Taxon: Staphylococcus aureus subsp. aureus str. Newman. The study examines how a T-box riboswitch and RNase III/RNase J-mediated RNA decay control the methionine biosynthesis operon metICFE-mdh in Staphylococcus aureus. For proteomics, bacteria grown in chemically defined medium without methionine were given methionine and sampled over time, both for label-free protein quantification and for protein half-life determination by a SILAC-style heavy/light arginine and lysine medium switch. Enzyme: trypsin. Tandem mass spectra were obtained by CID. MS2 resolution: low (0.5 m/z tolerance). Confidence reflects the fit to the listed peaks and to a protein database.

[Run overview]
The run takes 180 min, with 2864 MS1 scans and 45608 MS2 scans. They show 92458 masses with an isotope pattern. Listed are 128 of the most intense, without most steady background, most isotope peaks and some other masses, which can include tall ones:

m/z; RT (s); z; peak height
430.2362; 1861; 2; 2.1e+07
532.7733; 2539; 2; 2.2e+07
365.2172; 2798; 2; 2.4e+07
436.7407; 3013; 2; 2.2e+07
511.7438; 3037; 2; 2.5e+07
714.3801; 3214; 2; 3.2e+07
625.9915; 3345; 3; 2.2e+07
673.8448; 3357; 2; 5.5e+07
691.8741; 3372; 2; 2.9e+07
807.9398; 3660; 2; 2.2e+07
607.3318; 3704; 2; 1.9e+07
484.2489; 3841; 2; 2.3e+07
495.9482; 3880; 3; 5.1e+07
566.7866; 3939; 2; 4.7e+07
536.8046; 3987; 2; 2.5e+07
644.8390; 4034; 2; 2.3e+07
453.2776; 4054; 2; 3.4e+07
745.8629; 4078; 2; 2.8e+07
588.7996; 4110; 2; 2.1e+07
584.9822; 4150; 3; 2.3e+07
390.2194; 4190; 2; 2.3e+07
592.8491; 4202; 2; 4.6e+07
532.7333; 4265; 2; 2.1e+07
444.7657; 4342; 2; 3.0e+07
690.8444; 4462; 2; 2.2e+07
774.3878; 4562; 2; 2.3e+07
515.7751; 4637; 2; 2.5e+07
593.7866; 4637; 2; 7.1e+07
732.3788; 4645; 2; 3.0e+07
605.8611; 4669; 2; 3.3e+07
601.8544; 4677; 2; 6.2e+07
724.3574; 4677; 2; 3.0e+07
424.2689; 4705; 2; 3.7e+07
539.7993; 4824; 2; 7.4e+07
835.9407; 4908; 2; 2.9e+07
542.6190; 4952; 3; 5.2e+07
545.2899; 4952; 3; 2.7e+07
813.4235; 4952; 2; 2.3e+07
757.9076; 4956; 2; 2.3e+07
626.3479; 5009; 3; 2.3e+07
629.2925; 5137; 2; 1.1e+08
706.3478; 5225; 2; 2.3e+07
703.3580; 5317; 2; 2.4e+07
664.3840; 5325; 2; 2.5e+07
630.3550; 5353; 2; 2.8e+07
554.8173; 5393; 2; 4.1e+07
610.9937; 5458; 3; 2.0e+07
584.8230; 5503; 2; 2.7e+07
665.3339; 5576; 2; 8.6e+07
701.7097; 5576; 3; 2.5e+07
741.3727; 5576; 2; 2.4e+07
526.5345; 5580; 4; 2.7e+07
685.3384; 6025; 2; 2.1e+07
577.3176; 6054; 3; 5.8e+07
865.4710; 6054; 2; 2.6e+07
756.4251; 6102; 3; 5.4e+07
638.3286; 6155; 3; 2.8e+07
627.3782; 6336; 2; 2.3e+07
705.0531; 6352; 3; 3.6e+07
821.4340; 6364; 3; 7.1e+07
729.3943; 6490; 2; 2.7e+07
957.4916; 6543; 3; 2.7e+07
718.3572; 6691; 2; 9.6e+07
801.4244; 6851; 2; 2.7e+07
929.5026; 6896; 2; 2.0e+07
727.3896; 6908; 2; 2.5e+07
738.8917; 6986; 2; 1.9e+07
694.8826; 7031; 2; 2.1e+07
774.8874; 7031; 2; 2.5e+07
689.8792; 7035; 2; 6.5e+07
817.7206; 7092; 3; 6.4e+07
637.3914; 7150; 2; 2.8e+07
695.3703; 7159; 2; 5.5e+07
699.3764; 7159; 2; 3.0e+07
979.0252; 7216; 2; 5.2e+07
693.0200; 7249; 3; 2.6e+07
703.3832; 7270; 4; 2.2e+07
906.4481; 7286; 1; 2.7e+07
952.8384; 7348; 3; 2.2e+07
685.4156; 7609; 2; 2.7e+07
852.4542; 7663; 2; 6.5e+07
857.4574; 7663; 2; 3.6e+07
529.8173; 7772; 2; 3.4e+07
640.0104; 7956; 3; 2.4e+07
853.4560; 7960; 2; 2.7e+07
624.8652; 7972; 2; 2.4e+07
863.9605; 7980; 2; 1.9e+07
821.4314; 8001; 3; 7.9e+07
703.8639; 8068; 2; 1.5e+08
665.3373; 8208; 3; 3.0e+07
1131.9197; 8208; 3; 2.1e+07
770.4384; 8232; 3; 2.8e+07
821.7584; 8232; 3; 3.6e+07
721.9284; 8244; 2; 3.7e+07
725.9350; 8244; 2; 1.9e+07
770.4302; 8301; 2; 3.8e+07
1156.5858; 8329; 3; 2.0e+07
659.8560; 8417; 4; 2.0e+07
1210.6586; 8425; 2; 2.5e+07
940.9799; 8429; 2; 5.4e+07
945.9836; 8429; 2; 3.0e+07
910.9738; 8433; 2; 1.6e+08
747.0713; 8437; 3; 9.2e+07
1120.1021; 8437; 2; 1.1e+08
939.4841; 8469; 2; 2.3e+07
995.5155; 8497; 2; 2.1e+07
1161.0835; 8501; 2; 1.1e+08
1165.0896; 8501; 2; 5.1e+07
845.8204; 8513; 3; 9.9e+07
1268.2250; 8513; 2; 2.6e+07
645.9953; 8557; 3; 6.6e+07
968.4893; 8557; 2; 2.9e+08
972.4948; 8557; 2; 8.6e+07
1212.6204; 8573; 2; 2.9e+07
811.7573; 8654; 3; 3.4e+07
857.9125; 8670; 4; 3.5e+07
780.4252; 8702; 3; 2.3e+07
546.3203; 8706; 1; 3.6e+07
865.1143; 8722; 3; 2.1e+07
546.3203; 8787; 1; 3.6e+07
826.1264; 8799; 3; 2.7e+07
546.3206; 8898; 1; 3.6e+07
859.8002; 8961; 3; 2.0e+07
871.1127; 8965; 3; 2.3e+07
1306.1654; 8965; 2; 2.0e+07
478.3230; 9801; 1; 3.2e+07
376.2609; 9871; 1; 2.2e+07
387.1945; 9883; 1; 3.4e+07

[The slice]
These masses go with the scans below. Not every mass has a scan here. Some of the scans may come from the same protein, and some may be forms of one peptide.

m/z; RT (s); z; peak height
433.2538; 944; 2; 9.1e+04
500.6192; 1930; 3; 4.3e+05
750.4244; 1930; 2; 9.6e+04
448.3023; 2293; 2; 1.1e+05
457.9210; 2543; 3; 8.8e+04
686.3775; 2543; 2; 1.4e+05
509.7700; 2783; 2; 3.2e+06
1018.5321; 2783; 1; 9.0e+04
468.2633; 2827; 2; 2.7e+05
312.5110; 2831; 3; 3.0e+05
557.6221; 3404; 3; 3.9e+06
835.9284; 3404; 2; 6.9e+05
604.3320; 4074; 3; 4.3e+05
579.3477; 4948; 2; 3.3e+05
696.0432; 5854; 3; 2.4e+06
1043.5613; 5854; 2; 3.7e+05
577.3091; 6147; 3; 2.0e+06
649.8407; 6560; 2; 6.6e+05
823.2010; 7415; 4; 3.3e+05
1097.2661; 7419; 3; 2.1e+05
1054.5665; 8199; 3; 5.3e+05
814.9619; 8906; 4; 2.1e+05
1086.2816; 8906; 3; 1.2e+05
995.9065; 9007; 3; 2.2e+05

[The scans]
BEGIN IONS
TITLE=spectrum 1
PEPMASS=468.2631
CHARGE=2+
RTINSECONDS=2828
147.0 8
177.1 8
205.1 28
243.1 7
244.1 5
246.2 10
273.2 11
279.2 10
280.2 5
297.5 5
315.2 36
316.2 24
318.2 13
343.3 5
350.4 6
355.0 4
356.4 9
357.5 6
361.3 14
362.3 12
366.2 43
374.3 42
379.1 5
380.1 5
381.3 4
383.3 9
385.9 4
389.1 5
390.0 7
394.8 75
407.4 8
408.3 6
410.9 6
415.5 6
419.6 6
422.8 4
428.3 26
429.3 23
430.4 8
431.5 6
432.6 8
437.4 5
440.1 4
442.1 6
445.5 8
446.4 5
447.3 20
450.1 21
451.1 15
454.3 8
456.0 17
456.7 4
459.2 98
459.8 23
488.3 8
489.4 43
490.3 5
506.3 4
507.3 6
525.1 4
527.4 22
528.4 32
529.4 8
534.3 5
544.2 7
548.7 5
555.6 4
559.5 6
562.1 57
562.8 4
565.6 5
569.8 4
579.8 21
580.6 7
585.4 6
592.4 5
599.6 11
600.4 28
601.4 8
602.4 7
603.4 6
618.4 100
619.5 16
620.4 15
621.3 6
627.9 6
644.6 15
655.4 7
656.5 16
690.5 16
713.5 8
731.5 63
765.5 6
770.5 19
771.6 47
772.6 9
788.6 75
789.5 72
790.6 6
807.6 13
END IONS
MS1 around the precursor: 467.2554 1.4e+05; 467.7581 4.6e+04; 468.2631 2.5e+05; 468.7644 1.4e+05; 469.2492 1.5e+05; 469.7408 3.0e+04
Top candidate: FGLEDKVK
Confidence: almost certain, 99%
Peak assignments: {"177.1": "a2", "205.1": "b2", "246.2": "y2", "318.2": "b3", "356.4": "y3-18", "366.2": "y6(2+)", "374.3": "y3", "394.8": "y7(2+)", "447.3": "b4", "459.2": "parent-18(2+)", "489.4": "y4", "490.3": "y4+i", "600.4": "y5-18", "618.4": "y5", "619.5": "y5+i", "690.5": "b6", "713.5": "y6-18", "731.5": "y6", "770.5": "y7-18", "788.6": "y7"}

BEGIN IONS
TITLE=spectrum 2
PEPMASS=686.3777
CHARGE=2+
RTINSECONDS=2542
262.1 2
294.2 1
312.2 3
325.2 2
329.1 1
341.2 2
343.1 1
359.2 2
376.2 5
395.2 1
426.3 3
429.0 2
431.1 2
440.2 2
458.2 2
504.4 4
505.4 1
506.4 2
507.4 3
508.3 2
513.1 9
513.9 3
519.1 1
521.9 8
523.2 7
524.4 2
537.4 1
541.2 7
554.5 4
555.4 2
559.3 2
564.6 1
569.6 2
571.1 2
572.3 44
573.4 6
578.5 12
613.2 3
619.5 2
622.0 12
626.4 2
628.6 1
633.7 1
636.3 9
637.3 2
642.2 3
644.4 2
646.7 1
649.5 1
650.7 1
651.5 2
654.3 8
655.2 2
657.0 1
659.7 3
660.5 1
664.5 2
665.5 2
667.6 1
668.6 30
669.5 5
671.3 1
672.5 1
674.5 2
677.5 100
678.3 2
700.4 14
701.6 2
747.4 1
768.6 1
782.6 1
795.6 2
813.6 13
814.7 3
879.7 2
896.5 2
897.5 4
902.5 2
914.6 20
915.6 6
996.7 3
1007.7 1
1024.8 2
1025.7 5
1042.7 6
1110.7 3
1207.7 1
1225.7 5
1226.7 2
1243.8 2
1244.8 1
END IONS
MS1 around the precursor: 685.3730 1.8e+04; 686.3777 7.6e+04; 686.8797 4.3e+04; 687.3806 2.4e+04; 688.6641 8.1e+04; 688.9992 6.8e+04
Top candidate: ESIQTLKPVNDK
Confidence: almost certain, 99%
Peak assignments: {"262.1": "y2", "312.2": "b3-18", "359.2": "y3-17", "376.2": "y3", "440.2": "b4-18", "513.1": "y9-18(2+)", "521.9": "y9(2+)", "572.3": "y5", "573.4": "y5+i", "578.5": "y10(2+)", "622.0": "y11(2+)", "654.3": "b6-18", "655.2": "b6-18+i", "677.5": "parent-18(2+)", "700.4": "y6", "701.6": "y6+i", "813.6": "y7", "814.7": "y7+i", "896.5": "y8-18", "914.6": "y8", "915.6": "y8+i", "996.7": "b9", "1042.7": "y9", "1110.7": "b10"}

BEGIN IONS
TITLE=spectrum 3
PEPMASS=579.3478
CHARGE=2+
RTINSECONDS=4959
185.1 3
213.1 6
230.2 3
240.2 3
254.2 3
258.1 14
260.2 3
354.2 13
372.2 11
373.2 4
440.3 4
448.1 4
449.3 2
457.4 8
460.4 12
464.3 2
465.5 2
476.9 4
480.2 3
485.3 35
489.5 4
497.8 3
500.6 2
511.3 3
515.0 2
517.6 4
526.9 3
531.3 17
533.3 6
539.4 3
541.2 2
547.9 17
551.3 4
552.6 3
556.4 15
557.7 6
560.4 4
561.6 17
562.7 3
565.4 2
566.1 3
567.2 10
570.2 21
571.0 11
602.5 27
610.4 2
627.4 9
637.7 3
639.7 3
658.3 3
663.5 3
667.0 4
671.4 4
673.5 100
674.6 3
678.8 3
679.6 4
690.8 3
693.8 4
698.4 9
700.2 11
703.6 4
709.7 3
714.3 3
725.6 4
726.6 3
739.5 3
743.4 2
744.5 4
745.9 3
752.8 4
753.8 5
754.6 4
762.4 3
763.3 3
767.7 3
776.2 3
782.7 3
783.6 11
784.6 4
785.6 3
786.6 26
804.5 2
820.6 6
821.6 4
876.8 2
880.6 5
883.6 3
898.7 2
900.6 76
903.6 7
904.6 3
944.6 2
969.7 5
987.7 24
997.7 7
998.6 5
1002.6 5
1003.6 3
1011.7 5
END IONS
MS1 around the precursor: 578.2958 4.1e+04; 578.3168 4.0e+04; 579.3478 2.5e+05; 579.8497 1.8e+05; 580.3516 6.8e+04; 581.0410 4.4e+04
Top candidate: [Carbamidomethyl]-ISNIAAASLIK
Confidence: highly likely, 85%
Also possible: other, less likely, 15%
Peak assignments: {"230.2": "a2", "240.2": "b2-18", "258.1": "b2", "260.2": "y2", "354.2": "b3-18", "372.2": "b3", "457.4": "a4", "460.4": "y4", "485.3": "b4", "531.3": "y5", "539.4": "b5-17", "556.4": "b5", "570.2": "parent-18(2+)", "602.5": "y6", "610.4": "b6-17", "627.4": "b6", "673.5": "y7", "674.6": "y7+i", "698.4": "b7", "786.6": "y8", "880.6": "b9-18", "883.6": "y9-17", "900.6": "y9", "987.7": "y10", "1011.7": "b10"}

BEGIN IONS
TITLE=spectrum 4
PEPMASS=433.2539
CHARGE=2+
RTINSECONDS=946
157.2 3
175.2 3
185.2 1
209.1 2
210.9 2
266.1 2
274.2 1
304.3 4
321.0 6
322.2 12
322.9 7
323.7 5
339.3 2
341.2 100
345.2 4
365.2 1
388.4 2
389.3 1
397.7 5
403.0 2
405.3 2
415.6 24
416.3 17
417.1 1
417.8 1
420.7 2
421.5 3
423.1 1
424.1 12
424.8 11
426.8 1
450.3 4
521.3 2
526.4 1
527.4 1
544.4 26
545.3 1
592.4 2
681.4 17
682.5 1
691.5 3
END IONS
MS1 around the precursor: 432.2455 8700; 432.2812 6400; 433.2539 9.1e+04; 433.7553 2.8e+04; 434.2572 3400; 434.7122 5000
Top candidate: AIHQAAVR
Confidence: almost certain, 99%
Peak assignments: {"175.2": "y1", "304.3": "b3-18", "322.2": "b3", "341.2": "y6(2+)", "345.2": "y3", "416.3": "y4", "424.1": "parent-18(2+)", "450.3": "b4", "521.3": "b5", "544.4": "y5", "545.3": "y5+i", "592.4": "b6", "681.4": "y6", "682.5": "y6+i", "691.5": "b7"}

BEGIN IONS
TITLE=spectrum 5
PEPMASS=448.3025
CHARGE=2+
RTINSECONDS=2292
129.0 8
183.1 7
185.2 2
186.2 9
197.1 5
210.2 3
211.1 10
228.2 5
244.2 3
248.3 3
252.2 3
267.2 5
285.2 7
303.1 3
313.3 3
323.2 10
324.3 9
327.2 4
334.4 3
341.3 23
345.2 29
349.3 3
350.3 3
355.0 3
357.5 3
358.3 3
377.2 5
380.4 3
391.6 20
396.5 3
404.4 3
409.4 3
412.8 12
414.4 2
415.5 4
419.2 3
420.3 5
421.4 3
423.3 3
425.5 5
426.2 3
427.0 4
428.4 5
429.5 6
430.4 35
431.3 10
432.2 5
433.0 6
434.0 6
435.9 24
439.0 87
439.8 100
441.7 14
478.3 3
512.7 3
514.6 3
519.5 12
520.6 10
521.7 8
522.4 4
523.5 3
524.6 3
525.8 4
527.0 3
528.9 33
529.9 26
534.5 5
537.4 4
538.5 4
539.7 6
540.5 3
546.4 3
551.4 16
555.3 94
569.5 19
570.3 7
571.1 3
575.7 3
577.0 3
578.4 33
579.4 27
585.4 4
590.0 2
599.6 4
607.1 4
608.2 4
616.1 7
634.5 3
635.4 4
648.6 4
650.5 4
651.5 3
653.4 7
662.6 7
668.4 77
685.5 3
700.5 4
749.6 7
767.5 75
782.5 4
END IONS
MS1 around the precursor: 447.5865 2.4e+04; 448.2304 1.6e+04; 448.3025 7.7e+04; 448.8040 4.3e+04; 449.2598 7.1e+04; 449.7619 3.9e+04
Top candidate: KVIPIPTK
Confidence: almost certain, 99%
Peak assignments: {"210.2": "b2-18", "211.1": "b2-17", "228.2": "b2", "313.3": "a3", "323.2": "b3-18", "327.2": "y3-18", "341.3": "b3", "345.2": "y3", "420.3": "b4-18", "439.0": "parent-18(2+)", "537.4": "y5-18", "551.4": "b5", "555.3": "y5", "668.4": "y6", "767.5": "y7"}

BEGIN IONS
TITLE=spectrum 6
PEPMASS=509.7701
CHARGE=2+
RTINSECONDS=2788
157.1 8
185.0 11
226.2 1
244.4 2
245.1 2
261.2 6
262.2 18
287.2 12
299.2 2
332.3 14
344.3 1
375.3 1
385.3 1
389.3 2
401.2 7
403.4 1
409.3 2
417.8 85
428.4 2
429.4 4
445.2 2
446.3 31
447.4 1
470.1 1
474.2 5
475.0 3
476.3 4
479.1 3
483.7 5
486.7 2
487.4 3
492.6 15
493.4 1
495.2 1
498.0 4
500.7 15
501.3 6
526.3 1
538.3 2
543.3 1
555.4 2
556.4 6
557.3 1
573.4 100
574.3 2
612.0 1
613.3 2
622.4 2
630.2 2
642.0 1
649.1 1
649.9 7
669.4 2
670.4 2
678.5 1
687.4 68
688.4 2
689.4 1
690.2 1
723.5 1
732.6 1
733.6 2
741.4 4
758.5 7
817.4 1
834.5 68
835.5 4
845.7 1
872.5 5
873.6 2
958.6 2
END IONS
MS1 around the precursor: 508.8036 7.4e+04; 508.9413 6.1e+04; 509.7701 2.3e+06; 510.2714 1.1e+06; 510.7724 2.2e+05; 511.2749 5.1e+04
Top candidate: ALFNPSQNK
Confidence: almost certain, 99%
Peak assignments: {"185.0": "b2", "261.2": "y2", "287.2": "y5(2+)", "332.3": "b3", "417.8": "y7(2+)", "429.4": "b4-17", "446.3": "b4", "447.4": "b4+i", "474.2": "y8(2+)", "476.3": "y4", "500.7": "parent-18(2+)", "555.4": "y5-18", "556.4": "y5-17", "557.3": "y5-17+i", "573.4": "y5", "574.3": "y5+i", "630.2": "b6", "687.4": "y6", "688.4": "y6+i", "741.4": "b7-17", "758.5": "b7", "834.5": "y7", "835.5": "y7+i", "872.5": "b8", "873.6": "b8+i"}

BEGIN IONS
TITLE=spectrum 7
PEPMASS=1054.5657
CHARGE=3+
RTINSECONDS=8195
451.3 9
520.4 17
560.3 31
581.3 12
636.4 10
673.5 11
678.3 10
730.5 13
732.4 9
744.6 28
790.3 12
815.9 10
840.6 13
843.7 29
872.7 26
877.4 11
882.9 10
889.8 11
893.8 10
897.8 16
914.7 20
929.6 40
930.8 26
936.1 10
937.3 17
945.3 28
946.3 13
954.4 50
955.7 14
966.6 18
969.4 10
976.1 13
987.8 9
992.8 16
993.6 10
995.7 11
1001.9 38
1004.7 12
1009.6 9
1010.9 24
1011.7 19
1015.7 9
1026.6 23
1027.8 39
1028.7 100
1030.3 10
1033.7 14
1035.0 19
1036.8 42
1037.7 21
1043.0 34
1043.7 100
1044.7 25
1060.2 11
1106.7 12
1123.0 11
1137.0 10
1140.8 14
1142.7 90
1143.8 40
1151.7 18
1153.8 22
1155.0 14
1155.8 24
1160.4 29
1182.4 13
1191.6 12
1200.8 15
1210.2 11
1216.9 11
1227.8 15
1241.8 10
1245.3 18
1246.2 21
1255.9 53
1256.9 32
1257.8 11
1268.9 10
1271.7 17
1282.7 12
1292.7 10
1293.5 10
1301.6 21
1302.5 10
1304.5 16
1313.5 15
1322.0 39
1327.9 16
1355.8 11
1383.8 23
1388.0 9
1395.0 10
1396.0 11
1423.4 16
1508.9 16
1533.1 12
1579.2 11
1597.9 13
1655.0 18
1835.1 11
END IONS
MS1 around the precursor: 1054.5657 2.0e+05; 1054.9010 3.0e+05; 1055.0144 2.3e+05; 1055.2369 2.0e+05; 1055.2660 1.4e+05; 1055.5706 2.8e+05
Top candidate: KYDIPIIAQLTASNTNYLVNGQAINEGLK
Confidence: almost certain, 99%
Peak assignments: {"520.4": "b4", "560.3": "y5", "673.5": "y6", "730.5": "b6", "744.6": "y7", "815.9": "b15(2+)", "843.7": "b7", "872.7": "y8 or b16(2+)", "914.7": "b8", "929.6": "y9", "930.8": "y9+i", "954.4": "b17(2+)", "1001.9": "b18-18(2+)", "1010.9": "b18(2+)", "1043.7": "y10", "1044.7": "y10+i", "1060.2": "b19(2+)", "1142.7": "y11", "1143.8": "y11+i", "1155.8": "b10", "1160.4": "y22(2+)", "1216.9": "y23(2+)", "1245.3": "b23(2+)", "1255.9": "y12", "1322.0": "y25(2+)", "1327.9": "b12", "1423.4": "b26(2+)", "1533.1": "y14", "1835.1": "y17"}

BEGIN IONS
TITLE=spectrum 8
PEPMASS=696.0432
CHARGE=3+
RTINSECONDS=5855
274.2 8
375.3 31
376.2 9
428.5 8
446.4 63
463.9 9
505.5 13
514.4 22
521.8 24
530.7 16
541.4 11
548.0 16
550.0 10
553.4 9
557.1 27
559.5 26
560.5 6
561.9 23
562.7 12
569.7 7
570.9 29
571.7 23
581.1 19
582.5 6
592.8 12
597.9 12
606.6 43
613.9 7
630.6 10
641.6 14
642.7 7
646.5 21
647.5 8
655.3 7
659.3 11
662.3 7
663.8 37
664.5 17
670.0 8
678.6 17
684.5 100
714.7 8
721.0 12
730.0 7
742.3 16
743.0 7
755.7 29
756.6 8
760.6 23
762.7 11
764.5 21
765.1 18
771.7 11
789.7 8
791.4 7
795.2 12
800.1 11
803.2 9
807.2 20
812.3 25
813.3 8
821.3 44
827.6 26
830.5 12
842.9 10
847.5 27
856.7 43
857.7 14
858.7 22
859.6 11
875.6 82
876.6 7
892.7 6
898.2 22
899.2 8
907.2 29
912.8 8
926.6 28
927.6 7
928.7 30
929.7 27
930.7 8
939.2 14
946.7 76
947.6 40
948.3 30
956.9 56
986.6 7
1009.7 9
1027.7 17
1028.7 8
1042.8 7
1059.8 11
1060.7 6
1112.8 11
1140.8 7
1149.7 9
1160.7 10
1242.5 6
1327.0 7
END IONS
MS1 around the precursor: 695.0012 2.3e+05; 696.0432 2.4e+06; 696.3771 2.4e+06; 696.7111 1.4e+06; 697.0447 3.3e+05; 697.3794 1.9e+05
Top candidate: LDKANVDAVTLADNSLATVR
Confidence: almost certain, 99%
Peak assignments: {"274.2": "y2", "375.3": "y3", "376.2": "y3+i", "446.4": "y4", "463.9": "b9(2+)", "505.5": "b10-18(2+)", "514.4": "b10(2+) or a5", "530.7": "y10(2+)", "541.4": "y5-18", "559.5": "y5", "560.5": "y5+i", "561.9": "b11-18(2+)", "570.9": "b11(2+)", "581.1": "y11(2+)", "606.6": "b12(2+)", "630.6": "y12(2+)", "641.6": "b6", "642.7": "b6+i", "646.5": "y6", "647.5": "y6+i", "663.8": "b13(2+)", "721.0": "b14(2+)", "760.6": "y7", "764.5": "b15(2+)", "821.3": "b16(2+)", "827.6": "b8", "856.7": "b17(2+)", "875.6": "y8", "876.6": "y8+i", "898.2": "b18-18(2+)", "907.2": "b18(2+)", "926.6": "b9", "927.6": "b9+i", "946.7": "y9", "947.6": "y9+i", "956.9": "b19(2+)", "1009.7": "b10-18", "1027.7": "b10", "1028.7": "b10+i", "1059.8": "y10", "1060.7": "y10+i", "1140.8": "b11", "1160.7": "y11"}

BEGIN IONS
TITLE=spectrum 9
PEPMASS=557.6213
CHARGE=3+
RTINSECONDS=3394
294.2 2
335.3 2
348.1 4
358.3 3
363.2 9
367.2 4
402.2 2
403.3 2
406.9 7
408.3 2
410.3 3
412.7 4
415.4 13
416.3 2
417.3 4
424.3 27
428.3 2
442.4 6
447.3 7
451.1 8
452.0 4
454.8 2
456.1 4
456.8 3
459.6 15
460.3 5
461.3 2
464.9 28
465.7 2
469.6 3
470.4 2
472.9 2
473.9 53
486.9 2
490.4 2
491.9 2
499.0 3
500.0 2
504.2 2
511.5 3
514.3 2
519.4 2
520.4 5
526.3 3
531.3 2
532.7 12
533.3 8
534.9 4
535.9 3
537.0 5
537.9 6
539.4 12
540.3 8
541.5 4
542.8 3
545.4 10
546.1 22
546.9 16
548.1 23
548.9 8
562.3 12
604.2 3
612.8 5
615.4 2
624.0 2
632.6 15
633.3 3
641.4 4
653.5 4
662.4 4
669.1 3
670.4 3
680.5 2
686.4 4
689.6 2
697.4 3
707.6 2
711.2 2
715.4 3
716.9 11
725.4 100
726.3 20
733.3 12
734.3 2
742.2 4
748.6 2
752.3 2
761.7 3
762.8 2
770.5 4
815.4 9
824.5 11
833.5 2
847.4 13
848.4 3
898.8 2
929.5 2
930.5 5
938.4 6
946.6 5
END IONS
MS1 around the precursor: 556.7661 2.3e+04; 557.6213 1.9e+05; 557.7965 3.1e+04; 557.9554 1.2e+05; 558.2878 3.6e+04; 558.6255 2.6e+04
Top candidate: VGHLPGATNVYDVNSK
Confidence: almost certain, 99%
Peak assignments: {"294.2": "b3", "348.1": "y3", "363.2": "y6(2+)", "415.4": "b9-18(2+)", "424.3": "b9(2+)", "447.3": "y4", "464.9": "b10-18(2+)", "473.9": "b10(2+)", "533.3": "a6", "562.3": "y5", "632.6": "b7 or y12(2+)", "725.4": "y6", "726.3": "y6+i", "733.3": "b8", "734.3": "b8+i", "824.5": "y7", "847.4": "b9", "848.4": "b9+i", "938.4": "y8", "946.6": "b10"}

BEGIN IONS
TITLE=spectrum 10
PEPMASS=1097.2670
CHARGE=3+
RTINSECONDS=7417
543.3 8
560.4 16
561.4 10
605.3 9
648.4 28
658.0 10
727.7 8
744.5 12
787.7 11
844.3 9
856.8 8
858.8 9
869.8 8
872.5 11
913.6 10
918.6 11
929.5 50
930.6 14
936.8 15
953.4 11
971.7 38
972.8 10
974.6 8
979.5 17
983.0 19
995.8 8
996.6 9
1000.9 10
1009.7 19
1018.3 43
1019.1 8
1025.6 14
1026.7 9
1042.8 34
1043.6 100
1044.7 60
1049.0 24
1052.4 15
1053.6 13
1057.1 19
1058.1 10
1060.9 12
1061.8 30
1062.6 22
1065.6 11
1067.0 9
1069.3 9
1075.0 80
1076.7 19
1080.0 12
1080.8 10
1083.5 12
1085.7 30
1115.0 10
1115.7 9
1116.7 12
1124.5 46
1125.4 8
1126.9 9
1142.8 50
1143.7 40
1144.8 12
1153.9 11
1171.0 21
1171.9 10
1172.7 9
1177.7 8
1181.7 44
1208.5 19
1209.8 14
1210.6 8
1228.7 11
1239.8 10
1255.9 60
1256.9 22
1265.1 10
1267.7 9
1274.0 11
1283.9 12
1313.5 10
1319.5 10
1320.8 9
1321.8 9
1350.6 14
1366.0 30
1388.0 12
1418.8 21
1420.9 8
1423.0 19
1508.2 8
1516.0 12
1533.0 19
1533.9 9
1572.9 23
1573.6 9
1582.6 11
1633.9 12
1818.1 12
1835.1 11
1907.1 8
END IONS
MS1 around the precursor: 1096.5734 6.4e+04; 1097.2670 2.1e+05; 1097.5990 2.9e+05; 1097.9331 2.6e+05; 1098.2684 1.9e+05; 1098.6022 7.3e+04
Compared with scan 7, the neutral mass is about 128.10 Da heavier. Recurring here: scan 7's y5, y7, y9, y10, y11, y12, y14 and y17. Shifted by that mass: that scan's b4 to 648.4 (b5 here), b6 to 858.8 (b7 here), b7 to 971.7 (b8 here), b8 to 1042.8 (b9 here), b10 to 1283.9 (b11 here).
Top candidate: KKYDIPIIAQLTASNTNYLVNGQAINEGLK
Confidence: almost certain, 99%
Peak assignments: {"560.4": "y5", "648.4": "b5", "744.5": "y7", "858.8": "b7", "872.5": "y8", "929.5": "y9", "930.6": "y9+i", "936.8": "b17(2+)", "971.7": "b8", "972.8": "b8+i", "1018.3": "b18(2+)", "1042.8": "b9", "1043.6": "y10", "1044.7": "y10+i", "1060.9": "y20(2+)", "1075.0": "b19(2+)", "1124.5": "b20(2+)", "1142.8": "y11", "1143.7": "y11+i", "1171.0": "b10", "1171.9": "b10+i", "1255.9": "y12", "1256.9": "y12+i", "1274.0": "b23(2+)", "1283.9": "b11", "1366.0": "b25(2+)", "1418.8": "y13", "1423.0": "b26(2+)", "1516.0": "b28(2+)", "1533.0": "y14", "1533.9": "y14+i", "1633.9": "y15", "1835.1": "y17"}

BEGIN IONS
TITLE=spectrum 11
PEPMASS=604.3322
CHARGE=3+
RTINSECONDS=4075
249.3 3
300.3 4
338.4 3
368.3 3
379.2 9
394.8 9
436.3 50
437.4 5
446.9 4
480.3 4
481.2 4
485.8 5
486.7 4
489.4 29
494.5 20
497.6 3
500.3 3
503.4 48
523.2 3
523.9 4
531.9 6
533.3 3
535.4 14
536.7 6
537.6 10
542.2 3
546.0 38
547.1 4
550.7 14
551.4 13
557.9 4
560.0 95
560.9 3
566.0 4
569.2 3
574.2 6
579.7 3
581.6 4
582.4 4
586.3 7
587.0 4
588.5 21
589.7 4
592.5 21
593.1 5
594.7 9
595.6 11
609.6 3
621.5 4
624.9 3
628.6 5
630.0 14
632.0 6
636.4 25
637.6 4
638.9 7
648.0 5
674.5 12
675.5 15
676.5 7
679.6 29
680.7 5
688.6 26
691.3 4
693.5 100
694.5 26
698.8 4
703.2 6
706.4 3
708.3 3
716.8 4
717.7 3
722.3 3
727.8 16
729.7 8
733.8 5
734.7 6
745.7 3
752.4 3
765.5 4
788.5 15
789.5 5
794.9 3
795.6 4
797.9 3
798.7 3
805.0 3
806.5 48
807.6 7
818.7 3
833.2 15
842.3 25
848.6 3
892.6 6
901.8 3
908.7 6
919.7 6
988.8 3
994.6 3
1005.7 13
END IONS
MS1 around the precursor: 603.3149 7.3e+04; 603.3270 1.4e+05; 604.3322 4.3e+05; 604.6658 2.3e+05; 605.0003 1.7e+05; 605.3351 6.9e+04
Top candidate: KAANKDTYILGTVGGFR
Confidence: almost certain, 99%
Peak assignments: {"379.2": "y3", "394.8": "y8-18(2+)", "436.3": "y4", "437.4": "y4+i", "494.5": "b9-18(2+)", "503.4": "b9(2+)", "535.4": "y5", "560.0": "b10(2+)", "588.5": "b11(2+)", "592.5": "y11(2+)", "630.0": "b12-18(2+)", "636.4": "y6", "637.6": "y6+i", "675.5": "y7-18", "679.6": "b13-18(2+)", "688.6": "b13(2+)", "693.5": "y7", "694.5": "y7+i", "788.5": "y8-18", "806.5": "y8 or y15(2+)", "833.2": "y16-18(2+)", "842.3": "y16(2+)", "892.6": "b8", "1005.7": "b9"}

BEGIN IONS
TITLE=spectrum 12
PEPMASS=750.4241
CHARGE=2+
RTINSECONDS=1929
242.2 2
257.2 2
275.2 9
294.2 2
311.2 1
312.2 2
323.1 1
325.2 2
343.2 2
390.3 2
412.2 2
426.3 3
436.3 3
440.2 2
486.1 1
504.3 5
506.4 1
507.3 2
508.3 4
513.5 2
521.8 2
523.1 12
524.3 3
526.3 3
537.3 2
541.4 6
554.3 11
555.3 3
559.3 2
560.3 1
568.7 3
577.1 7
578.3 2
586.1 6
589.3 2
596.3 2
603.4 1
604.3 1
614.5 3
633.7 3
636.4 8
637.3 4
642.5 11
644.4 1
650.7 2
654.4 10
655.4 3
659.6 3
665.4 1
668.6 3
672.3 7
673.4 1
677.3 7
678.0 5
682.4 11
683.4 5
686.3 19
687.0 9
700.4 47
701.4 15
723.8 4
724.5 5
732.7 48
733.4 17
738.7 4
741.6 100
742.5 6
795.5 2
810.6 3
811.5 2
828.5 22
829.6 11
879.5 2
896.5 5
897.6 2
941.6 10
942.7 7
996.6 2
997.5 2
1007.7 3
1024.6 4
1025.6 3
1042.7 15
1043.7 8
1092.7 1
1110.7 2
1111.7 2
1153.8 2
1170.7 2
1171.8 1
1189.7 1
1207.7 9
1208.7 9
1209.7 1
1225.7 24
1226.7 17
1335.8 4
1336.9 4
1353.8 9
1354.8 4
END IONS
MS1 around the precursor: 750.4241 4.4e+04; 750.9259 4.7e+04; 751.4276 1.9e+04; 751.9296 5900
Against scan 2, the neutral mass is about 128.09 Da heavier. Shared peaks include scan 2's b9 and b10. Moved by the same mass: scan 2's y2 to 390.3 (y3 here), y3 to 504.3 (y4 here), y5 to 700.4 (y6 here), y6 to 828.5 (y7 here), y7 to 941.6 (y8 here).
Top candidate: ESIQTLKPVNDKK
Confidence: almost certain, 99%
Peak assignments: {"275.2": "y2", "312.2": "b3-18", "390.3": "y3", "440.2": "b4-18", "504.3": "y4", "521.8": "y9(2+)", "541.4": "b5-18", "559.3": "b5", "586.1": "y10(2+)", "603.4": "y5", "642.5": "y11(2+)", "654.4": "b6-18", "672.3": "b6", "673.4": "b6+i", "682.4": "y6-18", "686.3": "y12(2+)", "700.4": "y6", "701.4": "y6+i", "741.6": "parent-18(2+)", "810.6": "y7-18", "828.5": "y7", "829.6": "y7+i", "897.6": "b8", "941.6": "y8", "942.7": "y8+i", "996.6": "b9", "1024.6": "y9-18", "1042.7": "y9", "1043.7": "y9+i", "1110.7": "b10", "1153.8": "y10-17", "1170.7": "y10", "1171.8": "y10+i", "1207.7": "b11-18", "1225.7": "b11", "1226.7": "b11+i", "1335.8": "b12-18", "1353.8": "b12", "1354.8": "b12+i"}

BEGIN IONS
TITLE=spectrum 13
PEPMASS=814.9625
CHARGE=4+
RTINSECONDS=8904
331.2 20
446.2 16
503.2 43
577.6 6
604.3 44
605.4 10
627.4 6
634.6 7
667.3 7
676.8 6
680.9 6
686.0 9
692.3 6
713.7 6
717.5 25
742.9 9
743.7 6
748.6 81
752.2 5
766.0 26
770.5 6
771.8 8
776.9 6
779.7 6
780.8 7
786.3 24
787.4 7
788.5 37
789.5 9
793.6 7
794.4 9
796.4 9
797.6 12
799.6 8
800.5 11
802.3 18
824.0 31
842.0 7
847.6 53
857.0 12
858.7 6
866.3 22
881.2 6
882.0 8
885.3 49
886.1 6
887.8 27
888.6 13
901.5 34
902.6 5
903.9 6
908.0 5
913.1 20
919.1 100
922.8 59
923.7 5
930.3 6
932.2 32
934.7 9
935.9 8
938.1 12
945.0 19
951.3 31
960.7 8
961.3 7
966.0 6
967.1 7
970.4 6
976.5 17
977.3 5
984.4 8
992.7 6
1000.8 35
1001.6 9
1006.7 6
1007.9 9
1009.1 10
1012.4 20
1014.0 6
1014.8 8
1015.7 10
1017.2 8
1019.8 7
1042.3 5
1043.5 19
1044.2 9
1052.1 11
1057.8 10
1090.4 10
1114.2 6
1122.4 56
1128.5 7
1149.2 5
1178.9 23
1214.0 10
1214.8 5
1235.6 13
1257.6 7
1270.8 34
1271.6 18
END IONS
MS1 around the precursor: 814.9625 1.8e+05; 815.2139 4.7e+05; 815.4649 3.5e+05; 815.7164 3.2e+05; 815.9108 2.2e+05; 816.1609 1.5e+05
Top candidate: DRNLIGLQSHLLGLSLIGVNEILAITGDPSK
Confidence: almost certain, 99%
Peak assignments: {"331.2": "y3", "446.2": "y4", "503.2": "y5", "604.3": "y6", "605.4": "y6+i", "680.9": "b12(2+)", "717.5": "y7", "748.6": "b21(3+)", "766.0": "b14(2+)", "786.3": "b22(3+)", "788.5": "y8", "789.5": "y8+i", "800.5": "b15-18(2+)", "824.0": "b23(3+)", "847.6": "b24(3+)", "857.0": "b16-18(2+)", "866.3": "b16(2+)", "885.3": "b25(3+)", "901.5": "y9", "902.6": "y9+i", "919.1": "b26(3+)", "922.8": "b17(2+)", "938.1": "b27(3+)", "951.3": "b18(2+)", "976.5": "b28(3+)", "1000.8": "b19(2+)", "1057.8": "b20(2+)", "1122.4": "b21(2+)", "1178.9": "b22(2+)", "1257.6": "y12", "1270.8": "b24(2+)"}

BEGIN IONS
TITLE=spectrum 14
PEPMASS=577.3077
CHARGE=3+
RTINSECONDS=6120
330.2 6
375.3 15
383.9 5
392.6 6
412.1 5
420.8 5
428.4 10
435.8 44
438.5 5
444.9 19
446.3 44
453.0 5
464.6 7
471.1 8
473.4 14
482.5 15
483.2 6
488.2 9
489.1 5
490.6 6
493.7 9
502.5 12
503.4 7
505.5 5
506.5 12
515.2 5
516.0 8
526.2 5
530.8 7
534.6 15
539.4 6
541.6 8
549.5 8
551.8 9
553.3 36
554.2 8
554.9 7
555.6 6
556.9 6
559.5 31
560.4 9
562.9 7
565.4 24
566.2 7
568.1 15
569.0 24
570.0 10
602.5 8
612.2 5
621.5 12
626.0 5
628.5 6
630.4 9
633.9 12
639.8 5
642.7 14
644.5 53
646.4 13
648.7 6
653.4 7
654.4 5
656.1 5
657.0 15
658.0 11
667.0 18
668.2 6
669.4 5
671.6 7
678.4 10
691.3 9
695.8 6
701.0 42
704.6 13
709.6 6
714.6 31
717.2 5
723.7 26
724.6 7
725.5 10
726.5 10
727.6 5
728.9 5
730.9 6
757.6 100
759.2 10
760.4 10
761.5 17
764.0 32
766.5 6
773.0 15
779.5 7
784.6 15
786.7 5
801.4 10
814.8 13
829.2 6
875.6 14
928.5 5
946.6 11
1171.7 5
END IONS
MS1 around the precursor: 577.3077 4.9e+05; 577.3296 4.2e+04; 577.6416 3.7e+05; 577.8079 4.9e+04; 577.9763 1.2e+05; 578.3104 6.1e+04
Relative to scan 8, the neutral mass is about 356.21 Da lighter. Shared peaks include that scan's y3, y4, y5, y6, y8, y9 and y12(2+). Shifted by that mass, divided by the ion's charge: that scan's b10 to 671.6 (b7 here), b11 to 784.6 (b8 here), b17(2+) to 678.4 (b14(2+) here).
Top candidate: ANVDAVTLADNSLATVR
Confidence: almost certain, 99%
Peak assignments: {"375.3": "y3", "428.4": "b9(2+) or y4-18", "438.5": "y8(2+)", "446.3": "y4", "553.3": "b6-17", "554.2": "b6-17+i", "559.5": "y5", "560.4": "y5+i", "628.5": "y6-18", "630.4": "y12(2+)", "646.4": "y6", "653.4": "b7-18", "671.6": "b7", "678.4": "b14(2+)", "714.6": "y14-18(2+)", "723.7": "y14(2+)", "773.0": "y15(2+)", "784.6": "b8", "875.6": "y8", "946.6": "y9", "1171.7": "b12"}

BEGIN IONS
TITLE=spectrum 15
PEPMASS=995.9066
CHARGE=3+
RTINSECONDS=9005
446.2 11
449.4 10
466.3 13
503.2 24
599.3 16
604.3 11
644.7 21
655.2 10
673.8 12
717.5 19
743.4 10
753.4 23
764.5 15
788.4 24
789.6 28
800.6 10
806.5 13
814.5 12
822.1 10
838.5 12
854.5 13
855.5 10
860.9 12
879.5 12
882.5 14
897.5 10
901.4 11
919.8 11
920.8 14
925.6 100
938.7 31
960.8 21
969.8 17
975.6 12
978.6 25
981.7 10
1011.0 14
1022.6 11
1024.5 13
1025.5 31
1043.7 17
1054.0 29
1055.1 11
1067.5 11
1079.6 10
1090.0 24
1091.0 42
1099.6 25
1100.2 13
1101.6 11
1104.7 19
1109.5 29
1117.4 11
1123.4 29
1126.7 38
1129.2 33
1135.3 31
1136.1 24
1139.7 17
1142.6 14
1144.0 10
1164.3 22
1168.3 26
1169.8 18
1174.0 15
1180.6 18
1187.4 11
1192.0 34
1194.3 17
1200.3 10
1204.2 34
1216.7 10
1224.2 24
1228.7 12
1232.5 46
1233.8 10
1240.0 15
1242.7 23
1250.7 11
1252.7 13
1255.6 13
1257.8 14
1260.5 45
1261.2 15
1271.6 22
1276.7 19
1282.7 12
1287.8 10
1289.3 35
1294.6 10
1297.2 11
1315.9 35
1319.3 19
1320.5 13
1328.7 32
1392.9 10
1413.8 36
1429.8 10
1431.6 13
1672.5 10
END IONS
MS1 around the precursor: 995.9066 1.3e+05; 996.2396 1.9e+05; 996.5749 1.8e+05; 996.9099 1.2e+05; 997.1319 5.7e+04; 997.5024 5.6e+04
Compared with scan 13, this peptide measures about 271.12 Da lighter. Shared peaks include that scan's y4, y5, y6, y7, y8, y9 and y12. Moved by the same mass, divided by the ion's charge: scan 13's b24(2+) to 1135.3 (b22(2+) here).
Top candidate: NLIGLQSHLLGLSLIGVNEILAITGDPSK
Confidence: almost certain, 99%
Peak assignments: {"446.2": "y4", "503.2": "y5", "604.3": "y6", "717.5": "y7", "788.4": "y8", "901.4": "y9", "920.8": "y18(2+)", "1099.6": "b21(2+)", "1135.3": "b22(2+)", "1192.0": "b23(2+)", "1242.7": "b12-17 or b24(2+)", "1257.8": "y12", "1328.7": "b26(2+) or b13-18", "1413.8": "y14"}

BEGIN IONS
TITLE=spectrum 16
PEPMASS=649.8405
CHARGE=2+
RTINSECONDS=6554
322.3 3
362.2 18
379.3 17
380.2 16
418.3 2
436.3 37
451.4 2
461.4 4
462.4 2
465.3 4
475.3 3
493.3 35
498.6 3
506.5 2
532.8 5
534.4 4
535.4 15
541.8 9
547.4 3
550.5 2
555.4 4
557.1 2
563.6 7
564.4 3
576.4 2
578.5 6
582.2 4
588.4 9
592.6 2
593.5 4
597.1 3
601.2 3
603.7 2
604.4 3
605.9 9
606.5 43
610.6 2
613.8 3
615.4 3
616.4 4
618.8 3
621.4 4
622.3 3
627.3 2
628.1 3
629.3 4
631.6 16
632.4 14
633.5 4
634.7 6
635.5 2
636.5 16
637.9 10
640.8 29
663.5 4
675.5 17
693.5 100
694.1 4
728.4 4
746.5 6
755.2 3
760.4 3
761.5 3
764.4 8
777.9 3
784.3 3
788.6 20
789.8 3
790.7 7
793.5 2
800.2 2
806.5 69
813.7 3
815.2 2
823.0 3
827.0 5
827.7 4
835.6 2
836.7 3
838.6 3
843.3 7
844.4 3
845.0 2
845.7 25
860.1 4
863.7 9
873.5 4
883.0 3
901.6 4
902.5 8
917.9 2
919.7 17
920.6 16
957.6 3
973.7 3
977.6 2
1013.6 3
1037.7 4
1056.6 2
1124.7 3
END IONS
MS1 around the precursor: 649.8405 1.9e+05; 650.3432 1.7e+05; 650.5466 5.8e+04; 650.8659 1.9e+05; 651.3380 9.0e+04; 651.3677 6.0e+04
Against scan 11, this peptide measures about 512.31 Da lighter. Recurring here: that scan's y3, y4, y5, y6 and y7. Moved by the same mass: that scan's b8 to 380.2 (b3 here), b9 to 493.3 (b4 here).
Top candidate: DTYILGTVGGFR
Confidence: almost certain, 99%
Peak assignments: {"322.3": "y2", "362.2": "b3-18", "379.3": "y3", "380.2": "b3", "418.3": "y4-18", "436.3": "y4", "465.3": "a4", "475.3": "b4-18", "493.3": "b4", "535.4": "y5", "541.8": "y10(2+)", "578.5": "a5", "588.4": "b5-18", "606.5": "b5", "636.5": "y6", "640.8": "parent-18(2+)", "663.5": "b6", "675.5": "y7-18", "693.5": "y7", "746.5": "b7-18", "764.4": "b7", "788.6": "y8-18", "789.8": "y8-18+i", "806.5": "y8", "863.7": "b8", "901.6": "y9-18", "902.5": "b9-18", "919.7": "y9", "977.6": "b10", "1124.7": "b11"}

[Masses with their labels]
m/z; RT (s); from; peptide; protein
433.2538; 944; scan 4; AIHQAAVR; metH
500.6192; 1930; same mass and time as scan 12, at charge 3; ESIQTLKPVNDKK; metH
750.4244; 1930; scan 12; ESIQTLKPVNDKK; metH
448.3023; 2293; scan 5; KVIPIPTK; metH
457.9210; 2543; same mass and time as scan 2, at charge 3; ESIQTLKPVNDK; metH
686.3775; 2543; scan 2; ESIQTLKPVNDK; metH
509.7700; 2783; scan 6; ALFNPSQNK; metH
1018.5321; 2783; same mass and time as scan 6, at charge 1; ALFNPSQNK; metH
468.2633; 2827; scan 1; FGLEDKVK; metH
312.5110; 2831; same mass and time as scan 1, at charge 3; FGLEDKVK; metH
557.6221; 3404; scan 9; VGHLPGATNVYDVNSK; metH
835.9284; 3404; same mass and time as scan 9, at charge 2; VGHLPGATNVYDVNSK; metH
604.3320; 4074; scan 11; KAANKDTYILGTVGGFR; metH
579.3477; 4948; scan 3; [Carbamidomethyl]-ISNIAAASLIK; metH
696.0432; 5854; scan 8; LDKANVDAVTLADNSLATVR; metH
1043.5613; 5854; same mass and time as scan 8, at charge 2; LDKANVDAVTLADNSLATVR; metH
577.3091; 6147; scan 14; ANVDAVTLADNSLATVR; metH
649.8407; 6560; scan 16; DTYILGTVGGFR; metH
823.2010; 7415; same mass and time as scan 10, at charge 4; KKYDIPIIAQLTASNTNYLVNGQAINEGLK; metH
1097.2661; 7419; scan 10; KKYDIPIIAQLTASNTNYLVNGQAINEGLK; metH
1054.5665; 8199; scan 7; KYDIPIIAQLTASNTNYLVNGQAINEGLK; metH
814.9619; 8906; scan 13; DRNLIGLQSHLLGLSLIGVNEILAITGDPSK; metH
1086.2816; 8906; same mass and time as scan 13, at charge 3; DRNLIGLQSHLLGLSLIGVNEILAITGDPSK; metH
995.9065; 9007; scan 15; NLIGLQSHLLGLSLIGVNEILAITGDPSK; metH

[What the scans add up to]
- Scans 1, 2, 3, 4, 5, 6, 7, 8, 9, 10, 11, 12, 13, 14, 15 and 16: 16 peptides of 5-methyltetrahydrofolate-homocysteine methyltransferase (metH, A0A0H3KAS5). These scans cover residues 73-88, 92-108, 159-188, 280-308, 345-375 and 390-436 of its 613 residues.